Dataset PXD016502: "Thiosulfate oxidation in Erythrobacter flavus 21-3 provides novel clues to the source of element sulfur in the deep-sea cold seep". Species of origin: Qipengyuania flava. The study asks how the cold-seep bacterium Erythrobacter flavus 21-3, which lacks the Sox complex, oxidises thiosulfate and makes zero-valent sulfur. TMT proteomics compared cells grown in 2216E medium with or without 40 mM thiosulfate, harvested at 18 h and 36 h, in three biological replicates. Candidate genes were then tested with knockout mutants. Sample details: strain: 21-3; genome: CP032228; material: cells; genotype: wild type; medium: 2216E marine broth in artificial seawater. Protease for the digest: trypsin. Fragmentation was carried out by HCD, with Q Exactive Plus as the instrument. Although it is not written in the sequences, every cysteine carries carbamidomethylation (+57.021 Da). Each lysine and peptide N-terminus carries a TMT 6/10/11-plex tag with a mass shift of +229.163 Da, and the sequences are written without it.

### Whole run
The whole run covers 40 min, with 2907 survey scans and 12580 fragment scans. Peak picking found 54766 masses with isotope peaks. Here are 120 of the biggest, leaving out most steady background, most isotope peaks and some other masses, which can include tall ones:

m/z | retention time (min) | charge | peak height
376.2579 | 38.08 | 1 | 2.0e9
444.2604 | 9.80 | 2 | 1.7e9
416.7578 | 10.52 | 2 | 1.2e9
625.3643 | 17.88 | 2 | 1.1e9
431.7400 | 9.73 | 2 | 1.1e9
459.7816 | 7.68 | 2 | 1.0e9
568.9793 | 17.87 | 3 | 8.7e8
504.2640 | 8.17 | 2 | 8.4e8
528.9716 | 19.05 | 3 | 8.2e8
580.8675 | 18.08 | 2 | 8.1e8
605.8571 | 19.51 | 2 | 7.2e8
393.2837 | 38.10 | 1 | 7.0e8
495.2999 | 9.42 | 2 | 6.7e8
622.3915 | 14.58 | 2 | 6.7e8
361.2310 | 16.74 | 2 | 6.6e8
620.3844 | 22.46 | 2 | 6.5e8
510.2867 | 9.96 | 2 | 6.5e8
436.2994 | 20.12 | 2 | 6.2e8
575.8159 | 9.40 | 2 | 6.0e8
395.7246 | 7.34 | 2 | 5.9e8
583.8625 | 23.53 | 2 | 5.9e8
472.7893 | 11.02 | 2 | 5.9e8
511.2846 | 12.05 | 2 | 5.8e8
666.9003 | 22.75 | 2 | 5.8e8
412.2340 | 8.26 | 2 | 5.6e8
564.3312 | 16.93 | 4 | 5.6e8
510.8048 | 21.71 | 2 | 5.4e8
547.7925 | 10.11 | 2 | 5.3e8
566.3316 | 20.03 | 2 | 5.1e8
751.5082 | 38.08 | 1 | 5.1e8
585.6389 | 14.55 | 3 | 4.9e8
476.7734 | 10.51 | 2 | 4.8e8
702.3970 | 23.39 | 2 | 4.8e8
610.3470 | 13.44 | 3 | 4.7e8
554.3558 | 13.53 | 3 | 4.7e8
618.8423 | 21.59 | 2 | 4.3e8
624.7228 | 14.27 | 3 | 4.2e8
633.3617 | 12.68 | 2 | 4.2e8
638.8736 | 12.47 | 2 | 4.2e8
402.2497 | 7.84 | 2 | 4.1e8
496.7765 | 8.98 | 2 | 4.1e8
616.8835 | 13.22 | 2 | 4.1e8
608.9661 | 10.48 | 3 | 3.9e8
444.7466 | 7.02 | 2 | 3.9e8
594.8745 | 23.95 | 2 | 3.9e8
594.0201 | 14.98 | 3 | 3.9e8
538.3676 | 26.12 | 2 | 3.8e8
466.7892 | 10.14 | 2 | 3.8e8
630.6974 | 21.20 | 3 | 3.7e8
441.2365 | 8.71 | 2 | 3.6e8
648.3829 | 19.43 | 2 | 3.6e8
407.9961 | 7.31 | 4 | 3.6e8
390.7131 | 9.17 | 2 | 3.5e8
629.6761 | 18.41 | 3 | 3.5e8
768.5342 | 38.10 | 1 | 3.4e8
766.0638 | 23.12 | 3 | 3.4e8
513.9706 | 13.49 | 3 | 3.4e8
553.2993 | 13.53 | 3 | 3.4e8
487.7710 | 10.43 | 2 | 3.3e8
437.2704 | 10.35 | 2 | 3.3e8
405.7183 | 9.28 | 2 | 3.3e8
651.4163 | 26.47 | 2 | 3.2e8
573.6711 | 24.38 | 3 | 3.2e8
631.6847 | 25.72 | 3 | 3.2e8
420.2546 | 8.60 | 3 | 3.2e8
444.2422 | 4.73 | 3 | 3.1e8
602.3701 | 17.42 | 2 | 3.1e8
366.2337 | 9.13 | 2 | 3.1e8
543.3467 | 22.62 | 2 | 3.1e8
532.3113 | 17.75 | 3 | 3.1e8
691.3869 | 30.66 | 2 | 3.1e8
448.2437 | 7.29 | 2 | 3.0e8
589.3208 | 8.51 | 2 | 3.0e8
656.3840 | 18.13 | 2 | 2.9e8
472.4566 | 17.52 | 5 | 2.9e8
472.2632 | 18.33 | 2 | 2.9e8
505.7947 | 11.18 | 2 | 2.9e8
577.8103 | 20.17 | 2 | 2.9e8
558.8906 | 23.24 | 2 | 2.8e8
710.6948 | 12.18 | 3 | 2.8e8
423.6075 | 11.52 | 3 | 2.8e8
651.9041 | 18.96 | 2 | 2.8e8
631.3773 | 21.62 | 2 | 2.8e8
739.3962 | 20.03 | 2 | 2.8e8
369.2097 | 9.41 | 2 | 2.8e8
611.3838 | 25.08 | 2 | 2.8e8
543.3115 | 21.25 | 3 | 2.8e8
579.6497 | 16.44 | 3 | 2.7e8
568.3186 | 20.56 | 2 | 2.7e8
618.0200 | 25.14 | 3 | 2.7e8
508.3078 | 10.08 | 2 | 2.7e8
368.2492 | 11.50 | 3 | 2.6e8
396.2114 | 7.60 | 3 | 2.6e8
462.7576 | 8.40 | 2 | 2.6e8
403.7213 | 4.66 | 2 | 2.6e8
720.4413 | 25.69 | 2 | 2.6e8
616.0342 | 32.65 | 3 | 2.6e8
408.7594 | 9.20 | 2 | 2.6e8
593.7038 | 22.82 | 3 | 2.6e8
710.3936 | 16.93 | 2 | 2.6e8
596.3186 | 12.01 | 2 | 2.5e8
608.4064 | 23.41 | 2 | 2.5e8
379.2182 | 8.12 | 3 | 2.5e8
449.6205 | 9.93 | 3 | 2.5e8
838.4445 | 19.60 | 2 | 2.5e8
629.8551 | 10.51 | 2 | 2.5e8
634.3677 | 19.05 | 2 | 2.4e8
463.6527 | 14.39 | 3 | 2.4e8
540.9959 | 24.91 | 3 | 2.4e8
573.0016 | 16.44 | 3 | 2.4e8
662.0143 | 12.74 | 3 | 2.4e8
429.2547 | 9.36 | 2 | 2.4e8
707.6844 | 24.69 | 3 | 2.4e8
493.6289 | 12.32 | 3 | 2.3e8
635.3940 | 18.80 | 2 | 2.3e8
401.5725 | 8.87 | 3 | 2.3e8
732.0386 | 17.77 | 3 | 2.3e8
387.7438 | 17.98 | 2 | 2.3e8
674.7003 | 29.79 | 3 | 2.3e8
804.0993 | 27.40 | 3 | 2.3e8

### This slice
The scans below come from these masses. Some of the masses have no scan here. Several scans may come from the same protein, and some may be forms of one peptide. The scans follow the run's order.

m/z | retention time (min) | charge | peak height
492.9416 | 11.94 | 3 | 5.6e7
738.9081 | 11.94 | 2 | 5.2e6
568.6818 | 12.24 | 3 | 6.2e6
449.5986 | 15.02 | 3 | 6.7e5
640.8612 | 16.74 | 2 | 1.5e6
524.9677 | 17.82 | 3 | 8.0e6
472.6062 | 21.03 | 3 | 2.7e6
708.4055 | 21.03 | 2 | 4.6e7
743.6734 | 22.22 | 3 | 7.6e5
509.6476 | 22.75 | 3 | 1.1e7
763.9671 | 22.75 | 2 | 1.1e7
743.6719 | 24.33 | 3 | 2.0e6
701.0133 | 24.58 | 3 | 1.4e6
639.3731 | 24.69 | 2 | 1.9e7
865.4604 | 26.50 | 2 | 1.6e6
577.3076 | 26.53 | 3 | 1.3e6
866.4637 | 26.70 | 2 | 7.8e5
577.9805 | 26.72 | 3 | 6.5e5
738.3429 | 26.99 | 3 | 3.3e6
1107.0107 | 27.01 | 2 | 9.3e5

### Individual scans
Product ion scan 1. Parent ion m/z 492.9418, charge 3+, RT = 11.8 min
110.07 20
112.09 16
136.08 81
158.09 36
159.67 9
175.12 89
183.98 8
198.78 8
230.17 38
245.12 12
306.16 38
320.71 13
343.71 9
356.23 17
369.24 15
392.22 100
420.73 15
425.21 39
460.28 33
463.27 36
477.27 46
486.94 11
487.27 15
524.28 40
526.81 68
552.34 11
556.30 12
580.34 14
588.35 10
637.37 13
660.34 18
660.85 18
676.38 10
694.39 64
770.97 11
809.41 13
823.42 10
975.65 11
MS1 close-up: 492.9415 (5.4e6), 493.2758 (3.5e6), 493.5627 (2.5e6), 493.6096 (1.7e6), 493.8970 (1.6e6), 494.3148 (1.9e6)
Explained peaks: 175.12 -> y1, 425.21 -> y3, 524.28 -> y4, 637.37 -> y5, 694.39 -> y6, 809.41 -> y7, 392.22 -> b6^2+, 420.73 -> b7^2+, 477.27 -> b8^2+, 526.81 -> b9^2+, 158.09 -> y1-NH3, 245.12 -> y2-NH3, 676.38 -> y6-H2O, 580.34 -> b4-NH3, 486.94 -> prec-H2O^3+, 487.27 -> prec-NH3^3+, 112.09 -> Imm-R-NH3, 136.08 -> Imm-Y, 230.17 -> tag ion
Interpretation: RPGGADGLVYSR
Conf.: firm, 99%

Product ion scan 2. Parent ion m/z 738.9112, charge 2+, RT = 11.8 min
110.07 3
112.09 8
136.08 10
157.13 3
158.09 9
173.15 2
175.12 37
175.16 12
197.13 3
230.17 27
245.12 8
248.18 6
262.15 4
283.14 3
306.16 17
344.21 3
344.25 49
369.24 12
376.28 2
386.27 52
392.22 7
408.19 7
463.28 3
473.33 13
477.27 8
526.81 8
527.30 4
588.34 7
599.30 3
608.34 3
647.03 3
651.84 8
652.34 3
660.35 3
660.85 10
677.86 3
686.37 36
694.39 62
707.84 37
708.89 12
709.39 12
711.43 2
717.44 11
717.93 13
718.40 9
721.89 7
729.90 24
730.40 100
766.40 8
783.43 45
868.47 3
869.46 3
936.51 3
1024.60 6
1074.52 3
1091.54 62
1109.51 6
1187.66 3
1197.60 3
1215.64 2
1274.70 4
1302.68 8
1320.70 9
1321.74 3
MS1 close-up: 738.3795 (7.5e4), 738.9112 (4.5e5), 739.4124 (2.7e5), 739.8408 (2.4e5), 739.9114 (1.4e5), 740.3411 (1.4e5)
Same neutral mass as scan 1, at another charge and at about the same time. Shared peaks include that scan's b6^2+, b8^2+, b9^2+, y1 and y6.
Explained peaks: 175.12 -> y1, 262.15 -> y2, 694.39 -> y6, 1091.54 -> y11, 386.27 -> b1, 783.43 -> b6, 392.22 -> b6^2+, 477.27 -> b8^2+, 526.81 -> b9^2+, 608.34 -> b10^2+, 158.09 -> y1-NH3, 245.12 -> y2-NH3, 408.19 -> y3-NH3, 1074.52 -> y11-NH3, 766.40 -> b6-NH3, 936.51 -> b8-NH3, 729.90 -> prec-H2O^2+, 730.40 -> prec-NH3^2+, 283.14 -> int. PGGA, 112.09 -> Imm-R-NH3, 136.08 -> Imm-Y, 230.17 -> tag ion
Interpretation: RPGGADGLVYSR
Conf.: firm, 99%

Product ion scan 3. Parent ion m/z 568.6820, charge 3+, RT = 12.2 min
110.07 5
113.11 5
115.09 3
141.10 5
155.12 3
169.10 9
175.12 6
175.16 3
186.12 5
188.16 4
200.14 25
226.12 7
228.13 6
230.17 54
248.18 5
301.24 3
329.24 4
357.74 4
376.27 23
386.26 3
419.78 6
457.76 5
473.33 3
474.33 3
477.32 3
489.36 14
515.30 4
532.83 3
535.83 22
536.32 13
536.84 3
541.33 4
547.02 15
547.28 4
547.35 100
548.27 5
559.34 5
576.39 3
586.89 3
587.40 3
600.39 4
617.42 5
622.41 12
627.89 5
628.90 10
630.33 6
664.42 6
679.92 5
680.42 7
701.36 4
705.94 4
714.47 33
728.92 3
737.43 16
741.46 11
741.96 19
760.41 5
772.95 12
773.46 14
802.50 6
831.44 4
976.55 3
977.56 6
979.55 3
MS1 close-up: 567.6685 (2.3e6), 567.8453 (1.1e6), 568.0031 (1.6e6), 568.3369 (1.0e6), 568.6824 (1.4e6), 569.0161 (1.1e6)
Explained peaks: 376.27 -> y1, 477.32 -> y2, 576.39 -> y3, 628.90 -> y7^2+, 664.42 -> y8^2+, 547.35 -> prec-CH4SO^3+, 230.17 -> tag ion
Interpretation: M[+15.9949]APKPEVTK
Conf.: good, 90%

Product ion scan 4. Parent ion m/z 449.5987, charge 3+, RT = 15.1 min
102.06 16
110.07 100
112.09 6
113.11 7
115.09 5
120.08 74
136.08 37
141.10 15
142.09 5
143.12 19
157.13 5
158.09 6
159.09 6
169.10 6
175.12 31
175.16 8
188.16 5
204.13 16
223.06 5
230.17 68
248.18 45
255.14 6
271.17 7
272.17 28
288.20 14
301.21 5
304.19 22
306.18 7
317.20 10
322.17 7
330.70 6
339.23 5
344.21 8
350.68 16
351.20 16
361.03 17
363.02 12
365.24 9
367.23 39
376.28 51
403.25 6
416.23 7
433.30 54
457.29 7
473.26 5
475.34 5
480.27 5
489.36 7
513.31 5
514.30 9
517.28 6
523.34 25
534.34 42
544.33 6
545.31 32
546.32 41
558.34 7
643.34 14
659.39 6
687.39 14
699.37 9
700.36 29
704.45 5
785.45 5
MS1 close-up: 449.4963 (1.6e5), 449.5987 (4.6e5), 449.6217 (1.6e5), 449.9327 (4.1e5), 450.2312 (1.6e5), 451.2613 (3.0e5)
Explained peaks: 376.28 -> y1, 433.30 -> y2, 534.34 -> y3, 704.45 -> y5, 367.23 -> b1, 514.30 -> b2, 643.34 -> b3, 322.17 -> b3^2+, 700.36 -> b4, 350.68 -> b4^2+, 344.21 -> y5-NH3^2+, 339.23 -> a1, 102.06 -> Imm-E, 110.07 -> Imm-H, 120.08 -> Imm-F, 230.17 -> tag ion
Interpretation: HFEGITGK
Conf.: firm, 99%

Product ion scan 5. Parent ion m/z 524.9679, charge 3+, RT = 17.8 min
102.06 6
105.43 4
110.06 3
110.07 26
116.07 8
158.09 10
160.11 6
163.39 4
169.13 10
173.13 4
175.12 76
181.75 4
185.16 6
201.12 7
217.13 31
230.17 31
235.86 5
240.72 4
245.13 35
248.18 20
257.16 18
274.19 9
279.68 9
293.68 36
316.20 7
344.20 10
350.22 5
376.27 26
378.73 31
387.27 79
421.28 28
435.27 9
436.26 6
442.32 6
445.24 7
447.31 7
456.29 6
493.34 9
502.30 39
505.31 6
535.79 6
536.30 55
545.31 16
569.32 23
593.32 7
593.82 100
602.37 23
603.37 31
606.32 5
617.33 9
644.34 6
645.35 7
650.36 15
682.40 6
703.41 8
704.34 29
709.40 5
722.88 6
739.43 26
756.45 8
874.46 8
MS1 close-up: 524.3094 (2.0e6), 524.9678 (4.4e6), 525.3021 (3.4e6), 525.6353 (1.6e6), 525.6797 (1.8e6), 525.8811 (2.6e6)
Explained peaks: 175.12 -> y1, 274.19 -> y2, 387.27 -> y3, 502.30 -> y4, 617.33 -> y5, 874.46 -> y8, 293.68 -> b3^2+, 350.22 -> b4^2+, 756.45 -> b5, 378.73 -> b5^2+, 435.27 -> b6^2+, 536.30 -> b8^2+, 593.82 -> b9^2+, 650.36 -> b10^2+, 158.09 -> y1-NH3, 257.16 -> y2-NH3, 569.32 -> b3-NH3, 682.40 -> b4-NH3, 739.43 -> b5-NH3, 173.13 -> int. IS-CO, 201.12 -> int. IS, 102.06 -> Imm-E, 230.17 -> tag ion
Interpretation: RAELGISDN[+0.9840]LVR
Conf.: firm, 99%

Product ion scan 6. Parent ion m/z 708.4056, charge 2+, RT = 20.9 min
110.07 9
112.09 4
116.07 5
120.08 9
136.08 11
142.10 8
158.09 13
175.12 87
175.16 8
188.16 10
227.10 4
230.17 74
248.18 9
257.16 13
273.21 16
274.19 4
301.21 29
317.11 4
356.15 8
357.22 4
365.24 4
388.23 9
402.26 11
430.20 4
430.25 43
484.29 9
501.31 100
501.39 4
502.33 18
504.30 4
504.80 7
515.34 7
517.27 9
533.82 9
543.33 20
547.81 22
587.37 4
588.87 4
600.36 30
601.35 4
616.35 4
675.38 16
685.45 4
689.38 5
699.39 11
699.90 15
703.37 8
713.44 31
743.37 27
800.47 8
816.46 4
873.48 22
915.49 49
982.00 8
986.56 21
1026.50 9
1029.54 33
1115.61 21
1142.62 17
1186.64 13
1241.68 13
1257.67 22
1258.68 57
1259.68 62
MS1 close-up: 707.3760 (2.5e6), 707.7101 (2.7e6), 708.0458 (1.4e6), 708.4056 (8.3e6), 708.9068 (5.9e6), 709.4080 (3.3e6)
Explained peaks: 175.12 -> y1, 274.19 -> y2, 501.31 -> y4, 703.37 -> y6, 816.46 -> y7, 873.48 -> y8, 986.56 -> y9, 1115.61 -> y10, 301.21 -> b1, 430.25 -> b2, 543.33 -> b3, 600.36 -> b4, 713.44 -> b5, 800.47 -> b6, 915.49 -> b7, 1029.54 -> b8, 1142.62 -> b9, 1241.68 -> b10, 158.09 -> y1-NH3, 257.16 -> y2-NH3, 484.29 -> y4-NH3, 273.21 -> a1, 402.26 -> a2, 515.34 -> a3, 699.39 -> prec-H2O^2+, 699.90 -> prec-NH3^2+, 317.11 -> int. SDN, 112.09 -> Imm-R-NH3, 230.17 -> tag ion
Interpretation: AELGISDNLVR
Conf.: firm, 99%

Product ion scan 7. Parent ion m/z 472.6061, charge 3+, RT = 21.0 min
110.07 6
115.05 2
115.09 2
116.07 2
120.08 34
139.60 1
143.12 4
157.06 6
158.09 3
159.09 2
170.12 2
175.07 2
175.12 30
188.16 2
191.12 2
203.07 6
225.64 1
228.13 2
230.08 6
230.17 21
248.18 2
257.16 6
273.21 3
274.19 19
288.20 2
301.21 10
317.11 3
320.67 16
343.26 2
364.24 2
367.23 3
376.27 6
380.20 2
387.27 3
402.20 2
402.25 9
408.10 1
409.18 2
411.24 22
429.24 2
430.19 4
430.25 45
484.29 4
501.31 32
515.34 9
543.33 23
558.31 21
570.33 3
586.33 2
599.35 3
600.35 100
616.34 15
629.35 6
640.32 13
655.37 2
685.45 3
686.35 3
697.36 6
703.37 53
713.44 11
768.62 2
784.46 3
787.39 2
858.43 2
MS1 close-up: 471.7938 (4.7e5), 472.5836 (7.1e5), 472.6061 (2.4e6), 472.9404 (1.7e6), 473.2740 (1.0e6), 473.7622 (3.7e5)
The same neutral mass as scan 6, at another charge and at about the same time. The peaks in common include that scan's b2, b3, b4, b5, y1, y2, y4 and y6.
Explained peaks: 175.12 -> y1, 274.19 -> y2, 387.27 -> y3, 501.31 -> y4, 616.34 -> y5, 703.37 -> y6, 558.31 -> y10^2+, 301.21 -> b1, 430.25 -> b2, 543.33 -> b3, 600.35 -> b4, 713.44 -> b5, 158.09 -> y1-NH3, 257.16 -> y2-NH3, 484.29 -> y4-NH3, 686.35 -> y6-NH3, 273.21 -> a1, 402.25 -> a2, 515.34 -> a3, 175.07 -> int. SD-CO, 203.07 -> int. SD, 228.13 -> int. NL, 230.08 -> int. DN, 317.11 -> int. SDN, 430.19 -> int. ISDN, 230.17 -> tag ion
Interpretation: AELGISDNLVR
Conf.: firm, 99%

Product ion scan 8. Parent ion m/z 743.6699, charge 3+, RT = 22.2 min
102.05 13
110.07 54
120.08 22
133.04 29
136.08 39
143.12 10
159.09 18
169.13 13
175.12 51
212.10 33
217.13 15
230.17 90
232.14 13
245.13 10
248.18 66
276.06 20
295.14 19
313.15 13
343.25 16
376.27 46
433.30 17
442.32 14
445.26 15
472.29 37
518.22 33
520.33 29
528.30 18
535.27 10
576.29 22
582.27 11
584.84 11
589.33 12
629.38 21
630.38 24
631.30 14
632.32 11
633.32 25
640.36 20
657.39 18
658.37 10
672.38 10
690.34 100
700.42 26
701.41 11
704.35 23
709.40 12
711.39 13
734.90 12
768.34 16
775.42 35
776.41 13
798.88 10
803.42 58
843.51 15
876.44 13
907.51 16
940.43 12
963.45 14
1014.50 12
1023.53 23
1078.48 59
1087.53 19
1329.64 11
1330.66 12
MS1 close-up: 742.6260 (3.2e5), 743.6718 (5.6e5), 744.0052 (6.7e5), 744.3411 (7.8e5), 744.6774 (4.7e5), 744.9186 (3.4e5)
Explained peaks: 175.12 -> y1, 582.27 -> y4, 768.34 -> y5, 940.43 -> y7, 445.26 -> b2, 576.29 -> b3, 633.32 -> b4, 690.34 -> b5, 803.42 -> b6, 963.45 -> b7, 1078.48 -> b8, 704.35 -> y5-CH4SO, 876.44 -> y7-CH4SO, 1087.53 -> y9-CH4SO, 295.14 -> int. PNT-H2O, 313.15 -> int. PNT, 133.04 -> Imm-C(cam), 159.09 -> Imm-W, 230.17 -> tag ion
Interpretation: NTMGGICDPNTAWM[+15.9949]LM[+15.9949]R
Conf.: good, 90%

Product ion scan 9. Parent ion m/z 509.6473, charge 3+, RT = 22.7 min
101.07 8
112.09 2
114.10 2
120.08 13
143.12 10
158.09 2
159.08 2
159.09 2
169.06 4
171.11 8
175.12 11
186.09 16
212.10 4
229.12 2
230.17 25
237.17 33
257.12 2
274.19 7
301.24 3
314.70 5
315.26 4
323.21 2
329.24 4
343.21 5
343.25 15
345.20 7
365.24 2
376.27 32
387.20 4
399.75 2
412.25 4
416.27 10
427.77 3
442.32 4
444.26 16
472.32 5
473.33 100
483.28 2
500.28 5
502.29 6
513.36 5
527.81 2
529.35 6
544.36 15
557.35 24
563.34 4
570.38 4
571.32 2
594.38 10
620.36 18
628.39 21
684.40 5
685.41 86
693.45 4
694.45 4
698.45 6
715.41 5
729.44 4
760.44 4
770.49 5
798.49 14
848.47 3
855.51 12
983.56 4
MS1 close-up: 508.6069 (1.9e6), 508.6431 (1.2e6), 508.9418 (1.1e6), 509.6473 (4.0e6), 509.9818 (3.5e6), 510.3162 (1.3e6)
Explained peaks: 376.27 -> y1, 473.33 -> y2, 237.17 -> y2^2+, 544.36 -> y3, 729.44 -> y5, 345.20 -> b1, 444.26 -> b2, 557.35 -> b3, 628.39 -> b4, 685.41 -> b5, 798.49 -> b6, 855.51 -> b7, 416.27 -> a2, 770.49 -> a6, 143.12 -> int. GL-CO, 158.09 -> int. GQ-CO, 171.11 -> int. GL, 186.09 -> int. GQ, 257.12 -> int. GQA, 101.07 -> Imm-Q, 230.17 -> tag ion
Interpretation: DVLAGLGQAPK
Conf.: firm, 99%

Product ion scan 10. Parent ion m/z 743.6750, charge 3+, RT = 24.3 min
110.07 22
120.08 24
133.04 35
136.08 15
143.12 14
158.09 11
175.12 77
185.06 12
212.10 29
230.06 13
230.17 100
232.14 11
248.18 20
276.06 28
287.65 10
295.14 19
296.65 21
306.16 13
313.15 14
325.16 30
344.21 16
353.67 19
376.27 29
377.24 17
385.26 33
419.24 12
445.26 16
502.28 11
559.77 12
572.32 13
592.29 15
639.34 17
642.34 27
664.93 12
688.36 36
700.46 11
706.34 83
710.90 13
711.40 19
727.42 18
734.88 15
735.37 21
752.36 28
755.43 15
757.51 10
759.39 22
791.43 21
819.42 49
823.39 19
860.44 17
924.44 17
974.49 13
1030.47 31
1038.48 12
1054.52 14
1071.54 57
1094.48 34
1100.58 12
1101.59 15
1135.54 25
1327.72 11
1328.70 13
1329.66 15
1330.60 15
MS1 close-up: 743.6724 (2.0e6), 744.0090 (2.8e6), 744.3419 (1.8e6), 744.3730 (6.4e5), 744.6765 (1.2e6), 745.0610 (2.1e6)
Explained peaks: 175.12 -> y1, 306.16 -> y2, 419.24 -> y3, 752.36 -> y5, 823.39 -> y6, 924.44 -> y7, 1038.48 -> y8, 1135.54 -> y9, 344.21 -> b1, 445.26 -> b2, 592.29 -> b3, 706.34 -> b5, 819.42 -> b6, 1094.48 -> b8, 158.09 -> y1-NH3, 502.28 -> y4-CH4SO, 688.36 -> y5-CH4SO, 759.39 -> y6-CH4SO, 860.44 -> y7-CH4SO, 974.49 -> y8-CH4SO, 1071.54 -> y9-CH4SO, 642.34 -> b5-CH4SO, 755.43 -> b6-CH4SO, 1030.47 -> b8-CH4SO, 791.43 -> a6, 295.14 -> int. PNT-H2O, 313.15 -> int. PNT, 133.04 -> Imm-C(cam), 230.17 -> tag ion
Interpretation: NTM[+15.9949]GGICDPNTAWM[+15.9949]LMR
Conf.: firm, 98%

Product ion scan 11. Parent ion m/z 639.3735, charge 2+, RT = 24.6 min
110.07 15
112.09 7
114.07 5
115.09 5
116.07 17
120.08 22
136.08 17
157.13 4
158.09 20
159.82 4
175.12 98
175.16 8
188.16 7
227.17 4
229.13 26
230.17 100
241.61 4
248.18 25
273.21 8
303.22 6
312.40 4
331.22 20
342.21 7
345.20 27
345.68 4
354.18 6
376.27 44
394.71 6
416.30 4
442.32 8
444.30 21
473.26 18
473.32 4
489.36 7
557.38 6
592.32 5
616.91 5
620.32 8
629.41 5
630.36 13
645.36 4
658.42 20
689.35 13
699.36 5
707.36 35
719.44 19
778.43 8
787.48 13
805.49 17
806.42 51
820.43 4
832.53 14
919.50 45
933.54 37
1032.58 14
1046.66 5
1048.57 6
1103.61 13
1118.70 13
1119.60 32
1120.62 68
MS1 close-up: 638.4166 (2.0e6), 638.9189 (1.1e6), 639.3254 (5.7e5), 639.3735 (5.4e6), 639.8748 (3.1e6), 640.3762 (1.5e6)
Explained peaks: 175.12 -> y1, 658.42 -> y6, 805.49 -> y7, 933.54 -> y8, 345.20 -> b1, 473.26 -> b2, 620.32 -> b3, 707.36 -> b4, 806.42 -> b5, 919.50 -> b6, 1032.58 -> b7, 158.09 -> y1-NH3, 229.13 -> y2-NH3, 342.21 -> y3-NH3, 787.48 -> y7-H2O, 689.35 -> b4-H2O, 592.32 -> a3, 778.43 -> a5, 630.36 -> prec-H2O^2+, 227.17 -> int. LL, 112.09 -> Imm-R-NH3, 120.08 -> Imm-F, 230.17 -> tag ion
Interpretation: DQFSVLLAR
Conf.: firm, 99%

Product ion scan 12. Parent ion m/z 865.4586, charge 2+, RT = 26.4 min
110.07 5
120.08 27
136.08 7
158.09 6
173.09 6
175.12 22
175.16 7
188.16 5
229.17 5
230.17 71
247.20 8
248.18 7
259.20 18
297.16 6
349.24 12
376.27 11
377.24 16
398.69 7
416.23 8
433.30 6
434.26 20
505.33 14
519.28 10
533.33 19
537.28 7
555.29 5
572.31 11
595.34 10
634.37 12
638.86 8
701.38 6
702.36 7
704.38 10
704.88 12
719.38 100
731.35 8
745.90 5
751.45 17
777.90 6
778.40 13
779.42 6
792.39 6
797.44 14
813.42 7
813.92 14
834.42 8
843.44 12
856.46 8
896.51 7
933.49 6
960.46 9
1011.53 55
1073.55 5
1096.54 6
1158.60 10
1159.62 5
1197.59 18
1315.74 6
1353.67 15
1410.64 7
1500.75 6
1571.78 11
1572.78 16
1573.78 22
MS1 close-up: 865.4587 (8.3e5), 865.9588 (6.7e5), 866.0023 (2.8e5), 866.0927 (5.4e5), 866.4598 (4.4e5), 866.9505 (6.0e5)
Explained peaks: 175.12 -> y1, 572.31 -> y6, 719.38 -> y7, 834.42 -> y8, 933.49 -> y9, 1096.54 -> y10, 1197.59 -> y11, 1353.67 -> y13, 377.24 -> b1, 434.26 -> b2, 533.33 -> b3, 634.37 -> b4, 797.44 -> b5, 896.51 -> b6, 1011.53 -> b7, 1158.60 -> b8, 158.09 -> y1-NH3, 555.29 -> y6-NH3, 701.38 -> y7-H2O, 702.36 -> y7-NH3, 779.42 -> b5-H2O, 349.24 -> a1, 505.33 -> a3, 856.46 -> prec-H2O^2+, 173.09 -> int. AT, 297.16 -> int. PAGA, 120.08 -> Imm-F, 136.08 -> Imm-Y, 230.17 -> tag ion
Interpretation: FGVTYVDFPAGATR
Conf.: firm, 99%

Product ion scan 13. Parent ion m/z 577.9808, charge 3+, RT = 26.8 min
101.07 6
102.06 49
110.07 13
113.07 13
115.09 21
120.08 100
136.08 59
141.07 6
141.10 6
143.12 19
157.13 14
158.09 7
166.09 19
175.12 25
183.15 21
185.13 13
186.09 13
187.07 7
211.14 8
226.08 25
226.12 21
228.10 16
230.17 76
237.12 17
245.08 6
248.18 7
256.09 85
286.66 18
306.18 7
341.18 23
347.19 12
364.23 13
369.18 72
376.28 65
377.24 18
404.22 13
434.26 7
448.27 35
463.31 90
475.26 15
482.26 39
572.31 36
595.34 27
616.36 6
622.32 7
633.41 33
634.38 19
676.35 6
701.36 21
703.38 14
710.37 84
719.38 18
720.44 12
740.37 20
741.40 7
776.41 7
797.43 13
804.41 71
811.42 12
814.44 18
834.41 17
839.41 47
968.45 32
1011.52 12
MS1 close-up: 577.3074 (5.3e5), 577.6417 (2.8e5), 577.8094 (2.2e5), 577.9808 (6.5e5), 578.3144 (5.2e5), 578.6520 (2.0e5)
Explained peaks: 175.12 -> y1, 404.22 -> y4, 475.26 -> y5, 572.31 -> y6, 286.66 -> y6^2+, 719.38 -> y7, 834.41 -> y8, 377.24 -> b1, 434.26 -> b2, 634.38 -> b4, 797.43 -> b5, 1011.52 -> b7, 158.09 -> y1-NH3, 701.36 -> y7-H2O, 616.36 -> b4-H2O, 226.12 -> int. PAG, 120.08 -> Imm-F, 136.08 -> Imm-Y, 230.17 -> tag ion
Interpretation: FGVTYVDFPAGATR as its M+2 isotope
Conf.: good, 90%

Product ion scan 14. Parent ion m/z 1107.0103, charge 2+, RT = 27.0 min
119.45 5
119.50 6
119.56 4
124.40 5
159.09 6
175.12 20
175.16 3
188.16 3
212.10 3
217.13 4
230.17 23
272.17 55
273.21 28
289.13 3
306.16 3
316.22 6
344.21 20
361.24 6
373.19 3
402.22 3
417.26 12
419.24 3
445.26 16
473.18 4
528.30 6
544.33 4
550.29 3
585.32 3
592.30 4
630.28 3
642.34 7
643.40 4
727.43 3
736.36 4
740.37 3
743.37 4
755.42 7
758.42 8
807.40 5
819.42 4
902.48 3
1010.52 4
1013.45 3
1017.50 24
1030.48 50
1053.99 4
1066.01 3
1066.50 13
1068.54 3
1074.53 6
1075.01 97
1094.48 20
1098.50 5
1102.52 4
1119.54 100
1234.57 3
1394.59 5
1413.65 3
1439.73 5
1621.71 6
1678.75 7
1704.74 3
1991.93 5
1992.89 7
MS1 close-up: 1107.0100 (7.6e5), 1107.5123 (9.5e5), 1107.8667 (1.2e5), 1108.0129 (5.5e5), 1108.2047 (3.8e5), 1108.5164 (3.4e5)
Against scan 10, this peptide measures about 16.00 Da lighter. Recurring here: scan 10's b1, b2, b3, b6, b8, y1, y2 and y3. Shifted by that mass: scan 10's y5 to 736.36, y6 to 807.40, y9 to 1119.54.
Explained peaks: 175.12 -> y1, 306.16 -> y2, 419.24 -> y3, 550.29 -> y4, 736.36 -> y5, 807.40 -> y6, 1119.54 -> y9, 1234.57 -> y10, 1394.59 -> y11, 1621.71 -> y14, 344.21 -> b1, 445.26 -> b2, 592.30 -> b3, 819.42 -> b6, 1094.48 -> b8, 289.13 -> y2-NH3, 402.22 -> y3-NH3, 1102.52 -> y9-NH3, 528.30 -> b3-CH4SO, 585.32 -> b4-CH4SO, 642.34 -> b5-CH4SO, 755.42 -> b6-CH4SO, 1030.48 -> b8-CH4SO, 1413.65 -> b12-CH4SO, 316.22 -> a1, 417.26 -> a2, 1075.01 -> prec-CH4SO^2+, 1098.50 -> prec-NH3^2+, 159.09 -> Imm-W, 230.17 -> tag ion
Interpretation: NTM[+15.9949]GGICDPNTAWMLMR
Conf.: firm, 99%

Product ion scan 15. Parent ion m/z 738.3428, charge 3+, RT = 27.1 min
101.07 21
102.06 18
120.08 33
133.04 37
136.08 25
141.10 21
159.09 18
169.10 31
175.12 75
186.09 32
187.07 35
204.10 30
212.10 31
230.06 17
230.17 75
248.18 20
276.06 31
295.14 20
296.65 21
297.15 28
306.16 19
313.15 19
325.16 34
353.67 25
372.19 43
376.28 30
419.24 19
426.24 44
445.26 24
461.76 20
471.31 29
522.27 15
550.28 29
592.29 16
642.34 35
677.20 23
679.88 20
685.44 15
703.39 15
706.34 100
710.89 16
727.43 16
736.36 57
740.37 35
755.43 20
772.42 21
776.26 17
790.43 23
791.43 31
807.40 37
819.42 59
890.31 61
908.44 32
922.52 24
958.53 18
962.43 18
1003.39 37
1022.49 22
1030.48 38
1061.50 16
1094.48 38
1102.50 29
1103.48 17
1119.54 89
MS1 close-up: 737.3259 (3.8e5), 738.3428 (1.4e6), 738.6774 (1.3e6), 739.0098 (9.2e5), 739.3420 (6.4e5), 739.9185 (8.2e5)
The same neutral mass as scan 14, at another charge and at about the same time. The peaks in common include that scan's b8, y1, y2, y3, y4, y5, y6 and y9.
Explained peaks: 175.12 -> y1, 306.16 -> y2, 419.24 -> y3, 550.28 -> y4, 736.36 -> y5, 807.40 -> y6, 908.44 -> y7, 1022.49 -> y8, 1119.54 -> y9, 445.26 -> b2, 592.29 -> b3, 706.34 -> b5, 819.42 -> b6, 1094.48 -> b8, 642.34 -> b5-CH4SO, 755.43 -> b6-CH4SO, 962.43 -> b7-NH3, 1030.48 -> b8-CH4SO, 791.43 -> a6, 295.14 -> int. PNT-H2O, 313.15 -> int. PNT, 133.04 -> Imm-C(cam), 159.09 -> Imm-W, 230.17 -> tag ion
Interpretation: NTM[+15.9949]GGICDPNTAWMLMR
Conf.: firm, 99%

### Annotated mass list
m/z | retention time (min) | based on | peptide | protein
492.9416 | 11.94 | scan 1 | RPGGADGLVYSR | Cystathionine gamma-synthase family protein (A0A5P6NA11)
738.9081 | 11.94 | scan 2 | RPGGADGLVYSR | Cystathionine gamma-synthase family protein (A0A5P6NA11)
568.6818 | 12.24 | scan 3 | M[+15.9949]APKPEVTK | Cystathionine gamma-synthase family protein (A0A5P6NA11)
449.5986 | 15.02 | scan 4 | HFEGITGK | Cystathionine gamma-synthase family protein (A0A5P6NA11)
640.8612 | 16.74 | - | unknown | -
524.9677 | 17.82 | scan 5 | RAELGISDN[+0.9840]LVR | Cystathionine gamma-synthase family protein (A0A5P6NA11)
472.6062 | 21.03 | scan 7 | AELGISDNLVR | Cystathionine gamma-synthase family protein (A0A5P6NA11)
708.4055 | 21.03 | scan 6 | AELGISDNLVR | Cystathionine gamma-synthase family protein (A0A5P6NA11)
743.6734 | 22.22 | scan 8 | NTMGGICDPNTAWM[+15.9949]LM[+15.9949]R | Cystathionine gamma-synthase family protein (A0A5P6NA11)
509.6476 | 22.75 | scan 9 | DVLAGLGQAPK | Dimethylhistidine N-methyltransferase (A0A3T1CK26)
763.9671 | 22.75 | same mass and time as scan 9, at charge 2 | DVLAGLGQAPK | Dimethylhistidine N-methyltransferase (A0A3T1CK26)
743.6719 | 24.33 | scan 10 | NTM[+15.9949]GGICDPNTAWM[+15.9949]LMR | Cystathionine gamma-synthase family protein (A0A5P6NA11)
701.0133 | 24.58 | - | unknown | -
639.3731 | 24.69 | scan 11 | DQFSVLLAR | Dimethylhistidine N-methyltransferase (A0A3T1CK26)
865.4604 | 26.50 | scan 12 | FGVTYVDFPAGATR | Cystathionine gamma-synthase family protein (A0A5P6NA11)
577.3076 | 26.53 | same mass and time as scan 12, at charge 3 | FGVTYVDFPAGATR | Cystathionine gamma-synthase family protein (A0A5P6NA11)
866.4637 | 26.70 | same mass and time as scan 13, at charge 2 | FGVTYVDFPAGATR as its M+2 isotope | Cystathionine gamma-synthase family protein (A0A5P6NA11)
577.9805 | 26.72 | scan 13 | FGVTYVDFPAGATR as its M+2 isotope | Cystathionine gamma-synthase family protein (A0A5P6NA11)
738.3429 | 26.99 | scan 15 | NTM[+15.9949]GGICDPNTAWMLMR | Cystathionine gamma-synthase family protein (A0A5P6NA11)
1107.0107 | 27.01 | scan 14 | NTM[+15.9949]GGICDPNTAWMLMR | Cystathionine gamma-synthase family protein (A0A5P6NA11)

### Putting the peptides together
- Scans 1, 2, 3, 4, 5, 6, 7, 8, 10, 12, 13, 14 and 15: 7 peptides of Cystathionine gamma-synthase family protein (D0Y83_05480, A0A5P6NA11, Qipengyuania flava). These scans cover residues 13-21, 68-87, 154-167, 278-294 and 402-413 of its 435 residues.
- Scans 9 and 11: 2 peptides of Dimethylhistidine N-methyltransferase (EKJ_22010, A0A3T1CK26, Qipengyuania flava). These scans cover residues 24-34 and 316-324 of its 332 residues.